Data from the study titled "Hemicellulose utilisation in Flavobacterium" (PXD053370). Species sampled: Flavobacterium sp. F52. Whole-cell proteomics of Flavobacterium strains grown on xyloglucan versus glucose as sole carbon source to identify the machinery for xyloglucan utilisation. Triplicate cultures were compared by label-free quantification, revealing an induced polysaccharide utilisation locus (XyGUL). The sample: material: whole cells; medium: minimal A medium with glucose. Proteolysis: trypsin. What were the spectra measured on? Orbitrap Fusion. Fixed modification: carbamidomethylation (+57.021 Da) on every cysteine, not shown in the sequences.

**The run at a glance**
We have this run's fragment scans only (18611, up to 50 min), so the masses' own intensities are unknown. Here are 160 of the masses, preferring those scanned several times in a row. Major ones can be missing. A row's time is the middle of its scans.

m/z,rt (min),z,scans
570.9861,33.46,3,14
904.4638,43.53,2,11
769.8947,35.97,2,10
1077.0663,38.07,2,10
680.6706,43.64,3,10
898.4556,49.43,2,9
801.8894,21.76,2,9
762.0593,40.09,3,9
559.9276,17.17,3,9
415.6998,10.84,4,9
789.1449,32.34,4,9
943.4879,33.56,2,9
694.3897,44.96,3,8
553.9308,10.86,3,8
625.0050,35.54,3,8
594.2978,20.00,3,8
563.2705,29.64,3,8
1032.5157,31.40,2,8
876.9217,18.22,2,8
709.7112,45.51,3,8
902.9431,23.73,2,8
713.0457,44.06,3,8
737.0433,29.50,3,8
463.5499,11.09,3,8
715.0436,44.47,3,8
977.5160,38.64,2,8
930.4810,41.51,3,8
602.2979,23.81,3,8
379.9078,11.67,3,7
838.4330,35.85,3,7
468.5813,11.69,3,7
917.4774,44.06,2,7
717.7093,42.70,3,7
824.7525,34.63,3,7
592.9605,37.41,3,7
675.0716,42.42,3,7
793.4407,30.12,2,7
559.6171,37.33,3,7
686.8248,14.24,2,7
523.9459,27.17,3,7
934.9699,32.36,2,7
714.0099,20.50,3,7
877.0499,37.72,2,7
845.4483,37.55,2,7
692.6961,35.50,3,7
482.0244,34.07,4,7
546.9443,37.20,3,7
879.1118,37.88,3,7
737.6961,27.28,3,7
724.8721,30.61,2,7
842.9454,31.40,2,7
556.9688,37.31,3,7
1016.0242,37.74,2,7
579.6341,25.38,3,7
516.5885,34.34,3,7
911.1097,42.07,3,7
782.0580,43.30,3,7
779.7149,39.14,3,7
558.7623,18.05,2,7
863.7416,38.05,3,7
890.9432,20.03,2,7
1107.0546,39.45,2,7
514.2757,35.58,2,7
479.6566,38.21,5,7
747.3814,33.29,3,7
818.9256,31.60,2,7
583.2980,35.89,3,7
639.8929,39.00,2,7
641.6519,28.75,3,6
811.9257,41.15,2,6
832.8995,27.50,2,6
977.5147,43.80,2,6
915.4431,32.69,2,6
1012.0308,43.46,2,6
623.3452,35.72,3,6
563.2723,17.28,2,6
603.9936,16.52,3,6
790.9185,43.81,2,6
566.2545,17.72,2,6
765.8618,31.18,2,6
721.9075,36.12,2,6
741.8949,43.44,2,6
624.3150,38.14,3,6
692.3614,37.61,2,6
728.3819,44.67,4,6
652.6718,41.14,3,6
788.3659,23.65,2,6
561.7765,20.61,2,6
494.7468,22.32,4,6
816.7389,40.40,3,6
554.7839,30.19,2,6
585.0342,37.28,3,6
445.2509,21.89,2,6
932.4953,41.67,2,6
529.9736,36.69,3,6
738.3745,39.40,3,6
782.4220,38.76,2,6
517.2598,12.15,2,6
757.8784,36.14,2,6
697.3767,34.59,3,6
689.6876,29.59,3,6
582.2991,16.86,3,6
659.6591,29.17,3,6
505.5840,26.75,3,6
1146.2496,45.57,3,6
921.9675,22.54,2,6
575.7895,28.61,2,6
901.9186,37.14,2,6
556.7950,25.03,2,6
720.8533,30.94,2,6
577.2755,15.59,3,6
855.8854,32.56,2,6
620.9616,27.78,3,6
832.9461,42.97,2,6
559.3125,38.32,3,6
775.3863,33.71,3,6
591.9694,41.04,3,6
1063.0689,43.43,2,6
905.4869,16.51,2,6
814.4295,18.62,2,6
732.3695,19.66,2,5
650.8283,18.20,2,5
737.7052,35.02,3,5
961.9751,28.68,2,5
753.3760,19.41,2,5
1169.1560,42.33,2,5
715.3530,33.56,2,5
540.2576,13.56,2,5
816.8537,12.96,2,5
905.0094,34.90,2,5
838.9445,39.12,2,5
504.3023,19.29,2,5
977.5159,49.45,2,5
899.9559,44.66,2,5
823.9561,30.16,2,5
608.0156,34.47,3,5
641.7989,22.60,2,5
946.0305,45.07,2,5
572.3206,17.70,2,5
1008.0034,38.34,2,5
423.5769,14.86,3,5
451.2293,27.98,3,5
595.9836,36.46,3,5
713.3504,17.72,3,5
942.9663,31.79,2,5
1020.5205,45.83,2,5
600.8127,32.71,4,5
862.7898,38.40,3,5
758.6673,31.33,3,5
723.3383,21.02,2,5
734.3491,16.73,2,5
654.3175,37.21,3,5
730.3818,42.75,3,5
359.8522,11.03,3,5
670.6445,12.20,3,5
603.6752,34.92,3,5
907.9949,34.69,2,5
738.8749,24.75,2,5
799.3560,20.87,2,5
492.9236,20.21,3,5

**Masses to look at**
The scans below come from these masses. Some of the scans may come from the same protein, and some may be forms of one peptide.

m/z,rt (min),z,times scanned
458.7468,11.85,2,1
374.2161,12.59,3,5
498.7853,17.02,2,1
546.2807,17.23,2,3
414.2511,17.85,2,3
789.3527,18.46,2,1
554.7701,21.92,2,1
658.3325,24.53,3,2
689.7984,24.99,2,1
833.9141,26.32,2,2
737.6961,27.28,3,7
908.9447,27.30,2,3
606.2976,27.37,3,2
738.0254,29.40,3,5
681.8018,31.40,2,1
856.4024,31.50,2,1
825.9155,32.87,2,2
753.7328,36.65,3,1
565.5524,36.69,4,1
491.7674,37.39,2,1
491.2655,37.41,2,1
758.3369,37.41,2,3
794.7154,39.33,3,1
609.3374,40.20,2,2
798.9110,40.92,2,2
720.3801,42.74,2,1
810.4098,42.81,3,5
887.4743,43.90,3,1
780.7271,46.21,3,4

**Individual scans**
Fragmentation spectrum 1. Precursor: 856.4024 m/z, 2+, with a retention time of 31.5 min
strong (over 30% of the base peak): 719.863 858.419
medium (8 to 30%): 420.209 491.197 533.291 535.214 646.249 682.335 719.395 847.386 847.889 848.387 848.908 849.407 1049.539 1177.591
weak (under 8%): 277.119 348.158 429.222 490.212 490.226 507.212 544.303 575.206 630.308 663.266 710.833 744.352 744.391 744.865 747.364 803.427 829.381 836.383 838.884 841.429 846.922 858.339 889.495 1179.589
Suggested sequence: GYENAGACGISVLTDGK
Chance of being right: 90%
Annotation: 420.209 (y4), 533.291 (y5), 719.395 (y7), 889.495 (y9), 1049.539 (y10), 1177.591 (y12), 535.214 (b5), 663.266 (b7), 575.206 (b6-NH3), 646.249 (b7-NH3), 847.386 (precursor-H2O++), 847.889 (precursor-NH3++), 848.387 (precursor-NH3++ iso1)

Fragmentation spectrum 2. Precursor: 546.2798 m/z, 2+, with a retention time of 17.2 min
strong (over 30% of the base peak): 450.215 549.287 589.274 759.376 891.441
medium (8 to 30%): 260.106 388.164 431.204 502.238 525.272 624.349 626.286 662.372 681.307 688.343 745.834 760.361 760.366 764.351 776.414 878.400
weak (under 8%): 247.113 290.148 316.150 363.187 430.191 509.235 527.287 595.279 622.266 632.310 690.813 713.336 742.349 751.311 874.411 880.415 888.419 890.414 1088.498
Suggested sequence: TVDNLVSTDK
Chance of being right: 99%
Annotation: 363.187 (y3), 450.215 (y4), 549.287 (y5), 662.372 (y6), 776.414 (y7), 891.441 (y8), 316.150 (b3), 430.191 (b4), 874.411 (y8-NH3)

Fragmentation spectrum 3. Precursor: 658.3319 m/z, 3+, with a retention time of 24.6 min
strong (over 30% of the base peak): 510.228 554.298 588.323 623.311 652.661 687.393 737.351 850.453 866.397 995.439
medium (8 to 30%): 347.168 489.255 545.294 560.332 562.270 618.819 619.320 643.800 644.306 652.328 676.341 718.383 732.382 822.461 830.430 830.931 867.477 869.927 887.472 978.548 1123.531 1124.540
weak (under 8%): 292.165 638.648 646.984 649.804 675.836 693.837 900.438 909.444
Suggested sequence: RFNAVVYKEENLYGDR
Chance of being right: 99%
Annotation: 347.168 (y3), 510.228 (y4), 623.311 (y5), 737.351 (y6), 866.397 (y7), 995.439 (y8), 1123.531 (y9), 562.270 (y9++), 643.800 (y10++), 489.255 (b4), 588.323 (b5), 687.393 (b6), 850.453 (b7), 978.548 (b8), 554.298 (b9++), 618.819 (b10++), 675.836 (b11++), 732.382 (b12++), 900.438 (y15-NH3++), 545.294 (b9-H2O++), 560.332 (a5), 822.461 (a7), 652.328 (precursor-H2O+++), 652.661 (precursor-NH3+++), 292.165 (internal YK), 619.320 (b10++ iso1), 676.341 (b11++ iso1), 1124.540 (y9 iso1)

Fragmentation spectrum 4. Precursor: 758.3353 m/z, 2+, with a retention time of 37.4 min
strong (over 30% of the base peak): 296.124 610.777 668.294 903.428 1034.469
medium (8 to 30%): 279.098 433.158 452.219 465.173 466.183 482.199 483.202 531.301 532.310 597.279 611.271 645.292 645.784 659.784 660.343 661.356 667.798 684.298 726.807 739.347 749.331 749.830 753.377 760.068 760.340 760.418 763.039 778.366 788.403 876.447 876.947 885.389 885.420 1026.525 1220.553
Suggested sequence: IRNFEQDMWNY
Chance of being right: 99%
Annotation: 296.124 (y2), 482.199 (y3), 531.301 (b4), 660.343 (b5), 788.403 (b6), 903.428 (b7), 452.219 (b7++), 1034.469 (b8), 1220.553 (b9), 610.777 (b9++), 667.798 (b10++), 279.098 (y2-NH3), 465.173 (y3-NH3), 885.420 (b7-H2O), 749.331 (precursor-H2O++)

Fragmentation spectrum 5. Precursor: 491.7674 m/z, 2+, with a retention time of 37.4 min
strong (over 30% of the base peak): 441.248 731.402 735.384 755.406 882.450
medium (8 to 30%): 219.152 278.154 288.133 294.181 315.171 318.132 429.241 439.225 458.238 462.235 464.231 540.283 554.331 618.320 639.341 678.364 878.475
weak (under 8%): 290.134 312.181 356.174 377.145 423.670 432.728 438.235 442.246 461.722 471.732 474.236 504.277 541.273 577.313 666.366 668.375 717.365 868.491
Suggested sequence: VFGTIWMK selected as M+1
Chance of being right: 99%
Annotation: 278.154 (y2), 464.231 (y3), 577.313 (y4), 678.364 (y5), 735.384 (y6), 882.450 (y7), 717.365 (y6-H2O), 432.728 (y7-H2O++), 219.152 (a2), 458.238 (internal GTIW)

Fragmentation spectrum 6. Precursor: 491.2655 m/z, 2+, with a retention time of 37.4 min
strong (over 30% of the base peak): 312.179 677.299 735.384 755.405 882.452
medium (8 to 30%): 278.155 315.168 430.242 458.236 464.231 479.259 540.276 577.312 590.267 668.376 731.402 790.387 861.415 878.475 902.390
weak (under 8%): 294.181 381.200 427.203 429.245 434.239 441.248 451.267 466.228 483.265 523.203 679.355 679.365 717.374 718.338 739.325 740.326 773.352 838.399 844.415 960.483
Suggested sequence: VFGTIWMK
Chance of being right: 99%
Annotation: 278.155 (y2), 464.231 (y3), 577.312 (y4), 735.384 (y6), 882.452 (y7), 717.374 (y6-H2O), 458.236 (internal GTIW)
Likely co-fragmented peptide: VEIHPMMYVALSYDHR (4+), giving 312.179 (y2), 427.203 (y3), 479.259 (b4), 590.267 (y4), 677.299 (y5), 790.387 (y6), 861.415 (y7), 960.483 (y8)

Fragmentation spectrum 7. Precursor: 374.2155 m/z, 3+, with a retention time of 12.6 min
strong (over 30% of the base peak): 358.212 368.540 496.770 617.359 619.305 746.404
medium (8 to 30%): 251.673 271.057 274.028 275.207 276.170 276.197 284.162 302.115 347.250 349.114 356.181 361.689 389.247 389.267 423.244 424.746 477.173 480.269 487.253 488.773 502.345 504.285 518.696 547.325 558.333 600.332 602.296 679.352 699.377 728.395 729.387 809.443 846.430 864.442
Suggested sequence: KFVEDINKK
Chance of being right: 99%
Annotation: 275.207 (y2), 389.247 (y3), 251.673 (y4++), 617.359 (y5), 746.404 (y6), 423.244 (y7++), 496.770 (y8++), 276.170 (b2), 504.285 (b4), 619.305 (b5), 846.430 (b7), 600.332 (y5-NH3), 728.395 (y6-H2O), 729.387 (y6-NH3), 358.212 (b3-NH3), 487.253 (b4-NH3), 347.250 (a3), 368.540 (precursor-NH3+++)

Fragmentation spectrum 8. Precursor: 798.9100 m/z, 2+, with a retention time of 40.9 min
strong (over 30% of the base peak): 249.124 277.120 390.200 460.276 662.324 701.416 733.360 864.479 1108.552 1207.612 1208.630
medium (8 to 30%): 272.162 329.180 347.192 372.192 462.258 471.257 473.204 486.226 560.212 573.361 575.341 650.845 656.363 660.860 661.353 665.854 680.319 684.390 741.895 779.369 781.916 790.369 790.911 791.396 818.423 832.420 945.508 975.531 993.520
Suggested sequence: EFIVDEYQILEAK
Chance of being right: 99%
Annotation: 347.192 (y3), 460.276 (y4), 573.361 (y5), 701.416 (y6), 864.479 (y7), 993.520 (y8), 1108.552 (y9), 1207.612 (y10), 660.860 (y11++), 277.120 (b2), 390.200 (b3), 329.180 (y3-H2O), 684.390 (y6-NH3), 975.531 (y8-H2O), 372.192 (b3-H2O), 471.257 (b4-H2O), 249.124 (a2)

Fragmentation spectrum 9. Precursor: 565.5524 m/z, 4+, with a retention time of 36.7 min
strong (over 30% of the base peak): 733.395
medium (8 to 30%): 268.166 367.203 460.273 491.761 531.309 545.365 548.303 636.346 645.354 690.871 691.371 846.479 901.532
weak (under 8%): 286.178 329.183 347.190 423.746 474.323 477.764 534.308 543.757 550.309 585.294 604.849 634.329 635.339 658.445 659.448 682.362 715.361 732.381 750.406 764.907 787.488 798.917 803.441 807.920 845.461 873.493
Suggested sequence: LVNNHPGLHLIGDFSNAIEAK
Chance of being right: 99%
Annotation: 347.190 (y3), 460.273 (y4), 531.309 (y5), 645.354 (y6), 732.381 (b7), 845.461 (b8), 491.761 (b9++), 548.303 (b10++), 604.849 (b11++), 690.871 (b13++), 807.920 (b15++), 329.183 (y3-H2O), 715.361 (b7-NH3), 682.362 (b13-NH3++), 798.917 (b15-H2O++), 268.166 (internal PGL), 691.371 (b13++ iso1)

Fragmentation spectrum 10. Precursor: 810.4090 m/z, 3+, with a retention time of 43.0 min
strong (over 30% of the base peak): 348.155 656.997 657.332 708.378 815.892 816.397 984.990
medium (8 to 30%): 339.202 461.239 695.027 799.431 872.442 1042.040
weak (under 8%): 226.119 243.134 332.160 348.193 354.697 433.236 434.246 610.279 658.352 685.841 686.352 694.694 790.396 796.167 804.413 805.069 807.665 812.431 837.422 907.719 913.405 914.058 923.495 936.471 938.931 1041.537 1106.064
Suggested sequence: AFELPQLPYAYDALEPHIDAR
Chance of being right: 90%
Annotation: 708.378 (y6), 354.697 (y6++), 837.422 (y7), 685.841 (y12++), 815.892 (y14++), 872.442 (y15++), 936.471 (y16++), 984.990 (y17++), 1041.537 (y18++), 694.694 (y18+++), 1106.064 (y19++), 348.155 (b3), 461.239 (b4), 686.352 (b6), 799.431 (b7), 658.352 (a6), 804.413 (precursor-H2O+++), 226.119 (internal PQ), 243.134 (internal EL), 332.160 (internal PYA), 339.202 (internal LPQ), 816.397 (y14++ iso1), 1042.040 (y18++ iso1)

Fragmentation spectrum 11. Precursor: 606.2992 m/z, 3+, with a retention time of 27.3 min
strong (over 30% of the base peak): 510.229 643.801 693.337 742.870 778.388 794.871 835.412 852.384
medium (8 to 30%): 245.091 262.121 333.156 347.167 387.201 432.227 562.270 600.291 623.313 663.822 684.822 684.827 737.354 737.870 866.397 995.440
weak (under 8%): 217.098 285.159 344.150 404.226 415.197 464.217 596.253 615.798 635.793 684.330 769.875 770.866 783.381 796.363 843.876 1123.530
Compared with scan 3, this peptide measures about 156.10 Da lighter. Recurring here: scan 3's y4, y5, y6, y7, y8, y9, y9++ and y10++. Shifted by that mass: scan 3's b4 to 333.156 (b3 here), b5 to 432.227 (b4 here).
Suggested sequence: FNAVVYKEENLYGDR
Chance of being right: 99%
Annotation: 347.167 (y3), 510.229 (y4), 623.313 (y5), 737.354 (y6), 866.397 (y7), 995.440 (y8), 1123.530 (y9), 562.270 (y9++), 643.801 (y10++), 693.337 (y11++), 742.870 (y12++), 778.388 (y13++), 835.412 (y14++), 262.121 (b2), 333.156 (b3), 432.227 (b4), 684.330 (y11-H2O++), 684.827 (y11-NH3++), 769.875 (y13-NH3++), 245.091 (b2-NH3), 415.197 (b4-NH3), 404.226 (a4), 600.291 (precursor-H2O+++)

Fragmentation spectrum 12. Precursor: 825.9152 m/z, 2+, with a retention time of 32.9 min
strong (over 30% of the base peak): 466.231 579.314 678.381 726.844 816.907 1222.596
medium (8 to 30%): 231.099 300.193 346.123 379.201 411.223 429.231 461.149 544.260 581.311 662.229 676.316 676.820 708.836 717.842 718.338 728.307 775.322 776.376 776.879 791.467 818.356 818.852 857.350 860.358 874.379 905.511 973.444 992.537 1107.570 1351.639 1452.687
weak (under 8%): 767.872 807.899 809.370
Suggested sequence: VVTEDDSNLVLSTMK
Chance of being right: 99%
Annotation: 379.201 (y3), 466.231 (y4), 579.314 (y5), 678.381 (y6), 791.467 (y7), 905.511 (y8), 992.537 (y9), 1107.570 (y10), 1222.596 (y11), 1351.639 (y12), 676.316 (y12++), 1452.687 (y13), 726.844 (y13++), 776.376 (y14++), 300.193 (b3), 429.231 (b4), 544.260 (b5), 860.358 (b8), 973.444 (b9), 717.842 (y13-H2O++), 718.338 (y13-NH3++), 767.872 (y14-NH3++), 411.223 (b4-H2O), 728.307 (b7-H2O), 816.907 (precursor-H2O++), 231.099 (internal TE), 346.123 (internal TED), 461.149 (internal TEDD), 676.820 (y12++ iso1), 776.879 (y14++ iso1)

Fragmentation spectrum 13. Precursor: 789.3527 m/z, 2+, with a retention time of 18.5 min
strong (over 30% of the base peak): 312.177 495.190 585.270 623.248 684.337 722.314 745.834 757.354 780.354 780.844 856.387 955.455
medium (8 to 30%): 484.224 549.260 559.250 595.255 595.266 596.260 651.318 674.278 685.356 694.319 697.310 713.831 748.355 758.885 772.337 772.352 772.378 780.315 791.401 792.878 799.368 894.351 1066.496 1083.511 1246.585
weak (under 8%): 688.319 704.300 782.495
Suggested sequence: SPM[Oxidation]YQVGDVTGDHR
Chance of being right: 99%
Annotation: 312.177 (y2), 484.224 (y4), 585.270 (y5), 684.337 (y6), 799.368 (y7), 856.387 (y8), 955.455 (y9), 1083.511 (y10), 1246.585 (y11), 697.310 (y12++), 745.834 (y13++), 495.190 (b4), 623.248 (b5), 722.314 (b6), 894.351 (b8), 1066.496 (y10-NH3), 713.831 (y13-CH4SO++), 559.250 (b5-CH4SO), 704.300 (b6-H2O), 595.255 (a5), 694.319 (a6), 757.354 (precursor-CH4SO++), 780.354 (precursor-H2O++), 780.844 (precursor-NH3++)

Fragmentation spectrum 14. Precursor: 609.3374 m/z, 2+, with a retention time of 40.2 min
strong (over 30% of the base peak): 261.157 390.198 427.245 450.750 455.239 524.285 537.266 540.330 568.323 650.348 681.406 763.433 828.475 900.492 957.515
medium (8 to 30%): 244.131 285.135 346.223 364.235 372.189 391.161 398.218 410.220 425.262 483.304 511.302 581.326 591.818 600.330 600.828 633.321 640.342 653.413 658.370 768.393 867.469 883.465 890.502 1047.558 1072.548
Suggested sequence: GLFHLLFENK
Chance of being right: 99%
Annotation: 261.157 (y2), 390.198 (y3), 537.266 (y4), 650.348 (y5), 763.433 (y6), 900.492 (y7), 450.750 (y7++), 1047.558 (y8), 524.285 (y8++), 455.239 (b4), 568.323 (b5), 681.406 (b6), 828.475 (b7), 957.515 (b8), 244.131 (y2-NH3), 372.189 (y3-H2O), 633.321 (y5-NH3), 883.465 (y7-NH3), 427.245 (a4), 540.330 (a5), 653.413 (a6), 600.330 (precursor-H2O++), 600.828 (precursor-NH3++), 285.135 (internal FH), 364.235 (internal HLL), 391.161 (internal FEN), 398.218 (internal LFH), 511.302 (internal LFHL)

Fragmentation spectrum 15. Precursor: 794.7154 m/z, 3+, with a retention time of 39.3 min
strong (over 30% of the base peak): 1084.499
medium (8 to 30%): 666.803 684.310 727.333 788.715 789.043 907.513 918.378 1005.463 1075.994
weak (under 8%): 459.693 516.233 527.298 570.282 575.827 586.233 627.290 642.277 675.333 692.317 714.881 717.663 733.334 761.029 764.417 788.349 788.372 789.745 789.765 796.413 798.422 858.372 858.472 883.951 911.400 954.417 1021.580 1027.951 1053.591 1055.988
Suggested sequence: not identified

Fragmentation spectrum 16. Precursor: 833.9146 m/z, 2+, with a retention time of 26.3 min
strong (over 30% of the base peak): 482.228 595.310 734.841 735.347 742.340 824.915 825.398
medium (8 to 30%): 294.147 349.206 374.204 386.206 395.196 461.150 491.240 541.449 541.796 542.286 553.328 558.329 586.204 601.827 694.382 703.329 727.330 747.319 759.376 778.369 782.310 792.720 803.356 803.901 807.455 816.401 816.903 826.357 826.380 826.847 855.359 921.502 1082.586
Relative to scan 12, the neutral mass is about 16.00 Da heavier. Shifted by that mass: scan 12's y3 to 395.196, y4 to 482.228, y5 to 595.310, y6 to 694.382, y7 to 807.455.
Suggested sequence: VVTEDDSNLVLSTM[Oxidation]K
Chance of being right: 99%
Annotation: 294.147 (y2), 395.196 (y3), 482.228 (y4), 595.310 (y5), 694.382 (y6), 807.455 (y7), 921.502 (y8), 734.841 (y13++), 824.915 (precursor-H2O++), 825.398 (precursor-NH3++), 461.150 (internal TEDD), 735.347 (y13++ iso1)

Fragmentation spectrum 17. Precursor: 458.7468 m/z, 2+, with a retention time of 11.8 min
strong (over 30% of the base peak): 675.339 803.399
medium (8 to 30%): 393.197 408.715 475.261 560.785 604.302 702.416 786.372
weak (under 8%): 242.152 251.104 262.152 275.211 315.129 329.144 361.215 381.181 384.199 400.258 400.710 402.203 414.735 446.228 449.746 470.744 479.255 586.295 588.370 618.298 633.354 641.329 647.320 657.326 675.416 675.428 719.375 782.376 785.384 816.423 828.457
Suggested sequence: IQAENVSR
Chance of being right: 99%
Annotation: 262.152 (y2), 361.215 (y3), 475.261 (y4), 604.302 (y5), 675.339 (y6), 803.399 (y7), 402.203 (y7++), 242.152 (b2), 586.295 (y5-H2O), 657.326 (y6-H2O), 785.384 (y7-H2O), 786.372 (y7-NH3), 393.197 (y7-H2O++), 315.129 (internal AEN), 329.144 (internal QAE)

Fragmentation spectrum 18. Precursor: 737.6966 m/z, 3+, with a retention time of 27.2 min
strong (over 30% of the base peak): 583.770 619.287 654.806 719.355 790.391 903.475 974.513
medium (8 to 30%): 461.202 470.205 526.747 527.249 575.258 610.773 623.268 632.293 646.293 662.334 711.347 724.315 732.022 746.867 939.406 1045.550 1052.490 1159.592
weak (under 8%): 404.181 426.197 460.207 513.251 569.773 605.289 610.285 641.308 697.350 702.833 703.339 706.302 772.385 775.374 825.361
Suggested sequence: HHNAYTTNLNAAIAGTDLEGK
Chance of being right: 99%
Annotation: 662.334 (y6), 719.355 (y7), 790.391 (y8), 903.475 (y9), 974.513 (y10), 1045.550 (y11), 1159.592 (y12), 460.207 (b4), 623.268 (b5), 724.315 (b6), 825.361 (b7), 939.406 (b8), 470.205 (b8++), 1052.490 (b9), 526.747 (b9++), 583.770 (b10++), 619.287 (b11++), 654.806 (b12++), 711.347 (b13++), 746.867 (b14++), 775.374 (b15++), 772.385 (y8-H2O), 706.302 (b6-H2O), 404.181 (b7-H2O++), 461.202 (b8-H2O++), 575.258 (b10-NH3++), 610.285 (b11-H2O++), 610.773 (b11-NH3++), 646.293 (b12-NH3++), 702.833 (b13-NH3++), 732.022 (precursor-NH3+++), 527.249 (b9++ iso1), 703.339 (b13-NH3++ iso1)

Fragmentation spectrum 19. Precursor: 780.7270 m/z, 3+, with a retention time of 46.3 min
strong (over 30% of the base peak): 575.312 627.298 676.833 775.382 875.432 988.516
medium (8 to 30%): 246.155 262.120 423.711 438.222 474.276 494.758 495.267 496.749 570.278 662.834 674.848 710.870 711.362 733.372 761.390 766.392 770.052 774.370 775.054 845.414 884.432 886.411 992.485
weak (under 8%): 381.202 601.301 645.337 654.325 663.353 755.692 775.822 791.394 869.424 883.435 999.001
Suggested sequence: RPDYIEAFFNVINWTEVAR
Chance of being right: 99%
Annotation: 246.155 (y2), 575.312 (y5), 761.390 (y6), 381.202 (y6++), 875.432 (y7), 438.222 (y7++), 988.516 (y8), 494.758 (y8++), 674.848 (y11++), 645.337 (b5), 774.370 (b6), 845.414 (b7), 992.485 (b8), 496.749 (b8++), 570.278 (b9++), 627.298 (b10++), 676.833 (b11++), 733.372 (b12++), 883.435 (b14++), 775.382 (y13-NH3++), 775.054 (precursor-NH3+++), 262.120 (internal FN)

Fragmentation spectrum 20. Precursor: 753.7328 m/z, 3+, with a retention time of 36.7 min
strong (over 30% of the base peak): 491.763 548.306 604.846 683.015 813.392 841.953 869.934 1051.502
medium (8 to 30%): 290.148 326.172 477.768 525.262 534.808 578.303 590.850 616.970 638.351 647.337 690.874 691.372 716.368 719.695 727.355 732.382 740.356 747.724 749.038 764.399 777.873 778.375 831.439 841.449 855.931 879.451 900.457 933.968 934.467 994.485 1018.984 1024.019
The same neutral mass as scan 9, in a different charge state and at about the same time. Recurring here: that scan's b7, b9++, b10++, b11++ and b13++.
Suggested sequence: LVNNHPGLHLIGDFSNAIEAK
Chance of being right: 99%
Annotation: 879.451 (y8), 994.485 (y9), 1051.502 (y10), 841.449 (y16++), 1024.019 (y19++), 683.015 (y19+++), 578.303 (b5), 732.382 (b7), 491.763 (b9++), 548.306 (b10++), 604.846 (b11++), 690.874 (b13++), 764.399 (b14++), 900.457 (b17++), 855.931 (b16-H2O++), 747.724 (precursor-H2O+++), 691.372 (b13++ iso1), 841.953 (y16++ iso1)

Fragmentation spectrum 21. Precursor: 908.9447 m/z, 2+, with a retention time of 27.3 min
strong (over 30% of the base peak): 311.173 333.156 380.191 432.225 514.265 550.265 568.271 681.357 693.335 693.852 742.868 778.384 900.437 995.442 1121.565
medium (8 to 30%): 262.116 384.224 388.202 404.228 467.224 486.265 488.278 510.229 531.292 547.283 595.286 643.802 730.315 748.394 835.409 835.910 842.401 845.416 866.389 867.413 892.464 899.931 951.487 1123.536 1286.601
Same neutral mass as scan 11, at another charge and at about the same time. Shared peaks include that scan's y7, y8, y9, y10++, y11++, y12++, y13++ and y14++.
Suggested sequence: FNAVVYKEENLYGDR
Chance of being right: 99%
Annotation: 510.229 (y4), 866.389 (y7), 995.442 (y8), 1123.536 (y9), 1286.601 (y10), 643.802 (y10++), 693.335 (y11++), 742.868 (y12++), 778.384 (y13++), 835.409 (y14++), 262.116 (b2), 333.156 (b3), 432.225 (b4), 531.292 (b5), 951.487 (b8), 514.265 (b5-NH3), 404.228 (a4), 899.931 (precursor-H2O++), 900.437 (precursor-NH3++), 384.224 (internal NAVV), 835.910 (y14++ iso1)

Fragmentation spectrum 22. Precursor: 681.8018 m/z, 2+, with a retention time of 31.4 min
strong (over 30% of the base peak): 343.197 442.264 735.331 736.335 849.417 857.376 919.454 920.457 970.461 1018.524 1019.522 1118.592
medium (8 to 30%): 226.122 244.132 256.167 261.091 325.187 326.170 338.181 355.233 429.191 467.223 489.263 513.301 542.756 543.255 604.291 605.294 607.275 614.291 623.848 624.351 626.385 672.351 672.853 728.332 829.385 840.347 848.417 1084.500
Suggested sequence: SLHEFNELNEM
Chance of being right: 99%
Annotation: 338.181 (b3), 467.223 (b4), 614.291 (b5), 728.332 (b6), 857.376 (b7), 429.191 (b7++), 970.461 (b8), 1084.500 (b9), 542.756 (b9++), 607.275 (b10++), 261.091 (y2-H2O), 840.347 (b7-NH3), 829.385 (a7), 543.255 (b9++ iso1)
Likely co-fragmented peptide: DKVVALMDDLNK (2+), giving 343.197 (b3), 442.264 (b4), 489.263 (y4), 513.301 (b5), 604.291 (y5), 626.385 (b6), 735.331 (y6), 848.417 (y7), 919.454 (y8), 1018.524 (y9)

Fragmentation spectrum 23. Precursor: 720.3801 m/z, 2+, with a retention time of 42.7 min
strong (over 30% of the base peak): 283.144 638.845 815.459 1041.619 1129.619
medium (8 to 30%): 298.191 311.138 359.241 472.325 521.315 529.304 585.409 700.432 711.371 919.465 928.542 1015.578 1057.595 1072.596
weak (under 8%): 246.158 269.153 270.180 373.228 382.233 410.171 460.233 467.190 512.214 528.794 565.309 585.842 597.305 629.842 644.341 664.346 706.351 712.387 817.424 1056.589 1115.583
Suggested sequence: YFGGSLDDLLLAR
Chance of being right: 99%
Annotation: 246.158 (y2), 359.241 (y3), 472.325 (y4), 585.409 (y5), 700.432 (y6), 815.459 (y7), 928.542 (y8), 1015.578 (y9), 1072.596 (y10), 1129.619 (y11), 565.309 (y11++), 638.845 (y12++), 311.138 (b2), 512.214 (b5), 629.842 (y12-H2O++), 283.144 (a2), 711.371 (precursor-H2O++)

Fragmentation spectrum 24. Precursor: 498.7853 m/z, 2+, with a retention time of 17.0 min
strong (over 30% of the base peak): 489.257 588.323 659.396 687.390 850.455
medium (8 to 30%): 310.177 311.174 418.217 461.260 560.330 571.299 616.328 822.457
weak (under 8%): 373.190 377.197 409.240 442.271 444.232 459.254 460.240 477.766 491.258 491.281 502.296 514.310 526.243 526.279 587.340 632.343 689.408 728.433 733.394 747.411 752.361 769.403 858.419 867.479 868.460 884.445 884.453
Against scan 3, the neutral mass is about 976.42 Da lighter. Shared peaks include scan 3's b4, b5, b6 and b7.
Suggested sequence: RFNAVVYK
Chance of being right: 98%
Annotation: 310.177 (y2), 409.240 (y3), 418.217 (b3), 489.257 (b4), 588.323 (b5), 687.390 (b6), 850.455 (b7), 491.281 (y4-NH3), 571.299 (b5-NH3), 461.260 (a4), 560.330 (a5), 659.396 (a6), 822.457 (a7)

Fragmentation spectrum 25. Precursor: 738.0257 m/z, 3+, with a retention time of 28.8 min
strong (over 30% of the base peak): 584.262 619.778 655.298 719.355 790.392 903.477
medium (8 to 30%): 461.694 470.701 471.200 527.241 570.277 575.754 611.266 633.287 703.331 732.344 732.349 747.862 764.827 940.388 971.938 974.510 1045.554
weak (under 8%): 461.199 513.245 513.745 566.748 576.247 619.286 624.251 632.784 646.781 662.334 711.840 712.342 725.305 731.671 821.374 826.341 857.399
Against scan 18, the neutral mass is about 0.99 Da heavier. The peaks in common include that scan's y6, y7, y8, y9, y10 and y11. Moved by the same mass, divided by the ion's charge: scan 18's b5 to 624.251, b6 to 725.305, b7 to 826.341, b8 to 940.388, b8++ to 470.701.
Suggested sequence: HHN[Deamidated]AYTTNLNAAIAGTDLEGK
Chance of being right: 90%
Annotation: 662.334 (y6), 719.355 (y7), 790.392 (y8), 903.477 (y9), 974.510 (y10), 1045.554 (y11), 624.251 (b5), 725.305 (b6), 826.341 (b7), 940.388 (b8), 470.701 (b8++), 527.241 (b9++), 584.262 (b10++), 619.778 (b11++), 655.298 (b12++), 711.840 (b13++), 461.694 (b8-H2O++), 611.266 (b11-NH3++), 646.781 (b12-NH3++), 703.331 (b13-NH3++), 732.349 (precursor-NH3+++), 712.342 (b13++ iso1)

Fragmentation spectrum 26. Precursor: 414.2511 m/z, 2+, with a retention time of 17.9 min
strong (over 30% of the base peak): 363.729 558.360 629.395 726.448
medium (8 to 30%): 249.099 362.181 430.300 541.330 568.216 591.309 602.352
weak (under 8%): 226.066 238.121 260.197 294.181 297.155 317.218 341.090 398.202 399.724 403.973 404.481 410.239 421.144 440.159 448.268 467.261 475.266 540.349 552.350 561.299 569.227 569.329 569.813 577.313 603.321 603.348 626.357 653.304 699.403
Suggested sequence: TPAQIGLK
Chance of being right: 99%
Annotation: 260.197 (y2), 317.218 (y3), 430.300 (y4), 558.360 (y5), 629.395 (y6), 726.448 (y7), 363.729 (y7++), 398.202 (b4), 541.330 (y5-NH3), 297.155 (internal PAQ), 410.239 (internal PAQI), 467.261 (internal PAQIG)

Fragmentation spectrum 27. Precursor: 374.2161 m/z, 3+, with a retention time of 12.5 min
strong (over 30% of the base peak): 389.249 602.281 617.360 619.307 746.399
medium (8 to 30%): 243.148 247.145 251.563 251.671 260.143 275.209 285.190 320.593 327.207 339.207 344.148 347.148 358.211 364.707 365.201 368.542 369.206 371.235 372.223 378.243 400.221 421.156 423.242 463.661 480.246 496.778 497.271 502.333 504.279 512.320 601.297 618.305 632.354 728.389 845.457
Same precursor as scan 7 and at about the same time. Shared peaks include that scan's b5, y2, y3, y4++, y5, y6, y7++ and y8++.
Suggested sequence: KFVEDINKK
Chance of being right: 99%
Annotation: 275.209 (y2), 389.249 (y3), 502.333 (y4), 251.671 (y4++), 617.360 (y5), 746.399 (y6), 423.242 (y7++), 496.778 (y8++), 504.279 (b4), 619.307 (b5), 372.223 (y3-NH3), 728.389 (y6-H2O), 358.211 (b3-NH3), 601.297 (b5-H2O), 602.281 (b5-NH3), 368.542 (precursor-NH3+++), 247.145 (internal FV)

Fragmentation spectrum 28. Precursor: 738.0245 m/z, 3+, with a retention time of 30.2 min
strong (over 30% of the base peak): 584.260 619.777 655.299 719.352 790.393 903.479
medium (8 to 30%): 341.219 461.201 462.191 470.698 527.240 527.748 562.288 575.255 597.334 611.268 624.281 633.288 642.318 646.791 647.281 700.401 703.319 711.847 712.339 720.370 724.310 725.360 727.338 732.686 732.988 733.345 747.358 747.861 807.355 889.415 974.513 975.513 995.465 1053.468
Same precursor as scan 25. A modification may sit on another residue here, which would move the fragments between the two sites. The peaks in common include scan 25's b10++, b11++, b12++, b13++, y7, y8, y9 and y10.
Suggested sequence: HHNAYTTN[Deamidated]LNAAIAGTDLEGK
Chance of being right: 80%
Alternatives: HHN[Deamidated]AYTTNLNAAIAGTDLEGK (10%)
Same sequence; the site is what is uncertain.
Annotation (top candidate): 719.352 (y7), 790.393 (y8), 903.479 (y9), 974.513 (y10), 724.310 (b6), 470.698 (b8++), 1053.468 (b9), 527.240 (b9++), 584.260 (b10++), 619.777 (b11++), 655.299 (b12++), 711.847 (b13++), 747.358 (b14++), 807.355 (b7-H2O), 462.191 (b8-NH3++), 575.255 (b10-H2O++), 611.268 (b11-NH3++), 646.791 (b12-NH3++), 703.319 (b13-NH3++), 747.861 (b14++ iso1), 975.513 (y10 iso1)

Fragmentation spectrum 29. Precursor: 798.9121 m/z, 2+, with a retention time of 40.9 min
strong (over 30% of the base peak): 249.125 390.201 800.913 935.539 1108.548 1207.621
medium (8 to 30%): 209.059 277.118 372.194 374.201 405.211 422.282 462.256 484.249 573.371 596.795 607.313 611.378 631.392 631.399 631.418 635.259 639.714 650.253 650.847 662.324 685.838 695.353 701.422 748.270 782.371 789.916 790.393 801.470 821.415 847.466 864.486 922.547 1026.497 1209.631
Same precursor as scan 8 and at about the same time. Shared peaks include scan 8's b2, b3, y5, y6, y7, y9 and y10.
Suggested sequence: EFIVDEYQILEAK
Chance of being right: 99%
Annotation: 573.371 (y5), 701.422 (y6), 864.486 (y7), 1108.548 (y9), 1207.621 (y10), 277.118 (b2), 390.201 (b3), 847.466 (y7-NH3), 372.194 (b3-H2O), 249.125 (a2), 789.916 (precursor-H2O++), 790.393 (precursor-NH3++), 405.211 (internal YQI)

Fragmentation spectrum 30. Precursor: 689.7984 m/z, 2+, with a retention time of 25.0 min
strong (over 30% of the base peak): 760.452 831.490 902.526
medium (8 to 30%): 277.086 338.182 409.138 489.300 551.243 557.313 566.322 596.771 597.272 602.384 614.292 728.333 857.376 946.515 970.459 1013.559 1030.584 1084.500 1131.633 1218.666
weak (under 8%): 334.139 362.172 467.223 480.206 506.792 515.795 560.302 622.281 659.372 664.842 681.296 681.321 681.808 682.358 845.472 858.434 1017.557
Relative to scan 22, the neutral mass is about 15.99 Da heavier. Shared peaks include that scan's b3, b4, b5, b6, b7, b8 and b9.
Suggested sequence: SLHEFNELNEM[Oxidation]
Chance of being right: 99%
Annotation: 409.138 (y3), 338.182 (b3), 467.223 (b4), 614.292 (b5), 728.333 (b6), 857.376 (b7), 970.459 (b8), 1084.500 (b9), 277.086 (y2-H2O)

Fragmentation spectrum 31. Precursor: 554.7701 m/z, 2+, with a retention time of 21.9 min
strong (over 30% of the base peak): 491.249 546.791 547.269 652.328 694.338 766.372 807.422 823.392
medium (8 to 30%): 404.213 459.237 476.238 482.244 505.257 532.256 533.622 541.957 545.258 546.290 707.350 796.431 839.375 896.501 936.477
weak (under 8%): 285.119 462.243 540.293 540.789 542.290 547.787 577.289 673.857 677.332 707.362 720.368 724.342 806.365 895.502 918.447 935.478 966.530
Suggested sequence: GDIGNFTADAK
Chance of being right: 90%
Annotation: 404.213 (y4), 505.257 (y5), 652.328 (y6), 766.372 (y7), 823.392 (y8), 936.477 (y9), 806.365 (y8-NH3)

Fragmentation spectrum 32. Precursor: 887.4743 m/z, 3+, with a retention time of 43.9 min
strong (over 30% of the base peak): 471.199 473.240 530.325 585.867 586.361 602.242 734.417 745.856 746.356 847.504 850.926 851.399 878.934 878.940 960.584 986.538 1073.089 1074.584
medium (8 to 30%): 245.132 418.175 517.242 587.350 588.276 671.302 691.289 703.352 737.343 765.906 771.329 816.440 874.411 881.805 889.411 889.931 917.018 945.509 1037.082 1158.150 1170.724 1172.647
Suggested sequence: SAGMAVANKPGGTSFNPLLIFGGVGLGK
Chance of being right: 90%
Annotation: 530.325 (y6), 587.350 (y7), 734.417 (y8), 847.504 (y9), 960.584 (y10), 1170.724 (y12), 585.867 (y12++), 1037.082 (y21++), 418.175 (b5), 517.242 (b6), 588.276 (b7), 745.856 (b16++), 850.926 (b18++), 737.343 (b16-NH3++), 881.805 (precursor-NH3+++), 746.356 (b16++ iso1)

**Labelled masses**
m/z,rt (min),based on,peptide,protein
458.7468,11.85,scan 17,IQAENVSR,Magnesium transporter MgtE (A0A1G5CBN0)
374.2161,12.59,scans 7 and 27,KFVEDINKK,dnaA
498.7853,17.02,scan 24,RFNAVVYK,Gliding motility protein GldO (A0A1G5KDD9)
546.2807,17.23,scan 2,TVDNLVSTDK,dnaA
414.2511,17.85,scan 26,TPAQIGLK,Gliding motility protein GldO (A0A1G5KDD9)
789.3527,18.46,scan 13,SPM[Oxidation]YQVGDVTGDHR,-
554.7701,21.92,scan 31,GDIGNFTADAK,sodC
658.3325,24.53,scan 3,RFNAVVYKEENLYGDR,Gliding motility protein GldO (A0A1G5KDD9)
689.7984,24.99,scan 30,SLHEFNELNEM[Oxidation],-
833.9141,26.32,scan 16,VVTEDDSNLVLSTM[Oxidation]K,LytTR family two component transcriptional regulator (A0A1G5GVA4)
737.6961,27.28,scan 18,HHNAYTTNLNAAIAGTDLEGK,Superoxide dismutase (A0A444W2F7)
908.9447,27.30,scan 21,FNAVVYKEENLYGDR,Gliding motility protein GldO (A0A1G5KDD9)
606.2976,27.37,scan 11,FNAVVYKEENLYGDR,Gliding motility protein GldO (A0A1G5KDD9)
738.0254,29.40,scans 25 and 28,HHN[Deamidated]AYTTNLNAAIAGTDLEGK,Superoxide dismutase (A0A444W2F7)
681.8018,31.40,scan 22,SLHEFNELNEM,-
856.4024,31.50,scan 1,GYENAGACGISVLTDGK,trpC
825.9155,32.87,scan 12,VVTEDDSNLVLSTMK,LytTR family two component transcriptional regulator (A0A1G5GVA4)
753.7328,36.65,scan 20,LVNNHPGLHLIGDFSNAIEAK,LytTR family two component transcriptional regulator (A0A1G5GVA4)
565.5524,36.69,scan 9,LVNNHPGLHLIGDFSNAIEAK,LytTR family two component transcriptional regulator (A0A1G5GVA4)
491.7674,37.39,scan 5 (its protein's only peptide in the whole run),VFGTIWMK selected as M+1,DUF1761 domain containing protein (A0A444W1A9) (rests on one peptide)
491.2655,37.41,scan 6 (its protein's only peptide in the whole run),VFGTIWMK,DUF1761 domain containing protein (A0A444W1A9) (rests on one peptide)
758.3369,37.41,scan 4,IRNFEQDMWNY,Gliding motility protein GldO (A0A1G5KDD9)
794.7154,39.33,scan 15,unassigned,-
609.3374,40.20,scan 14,GLFHLLFENK,-
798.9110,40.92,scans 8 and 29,EFIVDEYQILEAK,trpC
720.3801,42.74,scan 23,YFGGSLDDLLLAR,trpC
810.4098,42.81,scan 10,AFELPQLPYAYDALEPHIDAR,Superoxide dismutase (A0A444W2F7)
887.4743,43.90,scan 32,SAGMAVANKPGGTSFNPLLIFGGVGLGK,dnaA
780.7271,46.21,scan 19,RPDYIEAFFNVINWTEVAR,Superoxide dismutase (A0A444W2F7)

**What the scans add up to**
- Scans 1, 8, 23 and 29: 3 peptides of Indole-3-glycerol phosphate synthase (trpC, A0AAC9GIX7, Flavobacterium anhuiense). These scans cover residues 77-106 and 117-129 of its 261 residues.
- Scans 2, 7, 27 and 32: 3 peptides of Chromosomal replication initiator protein DnaA (dnaA, A0A1G5I4A6, Flavobacterium anhuiense). These scans cover residues 159-186, 451-460 and 464-472 of its 475 residues.
- Scans 3, 4, 11, 21, 24 and 26: 5 peptides of Gliding motility protein GldO (BB050_00766, A0A1G5KDD9, Flavobacterium anhuiense). These scans cover residues 30-37, 280-295 and 319-329 of its 329 residues.
- Scans 9, 12, 16 and 20: 2 peptides of LytTR family two component transcriptional regulator (yehT_6, A0A1G5GVA4, Flavobacterium anhuiense). These scans cover residues 21-41 and 160-174 of its 232 residues.
- Scans 10, 18, 19, 25 and 28: 3 peptides of Superoxide dismutase (NU08_0729, A0A444W2F7, Flavobacterium anhuiense). These scans cover residues 2-22, 31-51 and 179-197 of its 203 residues.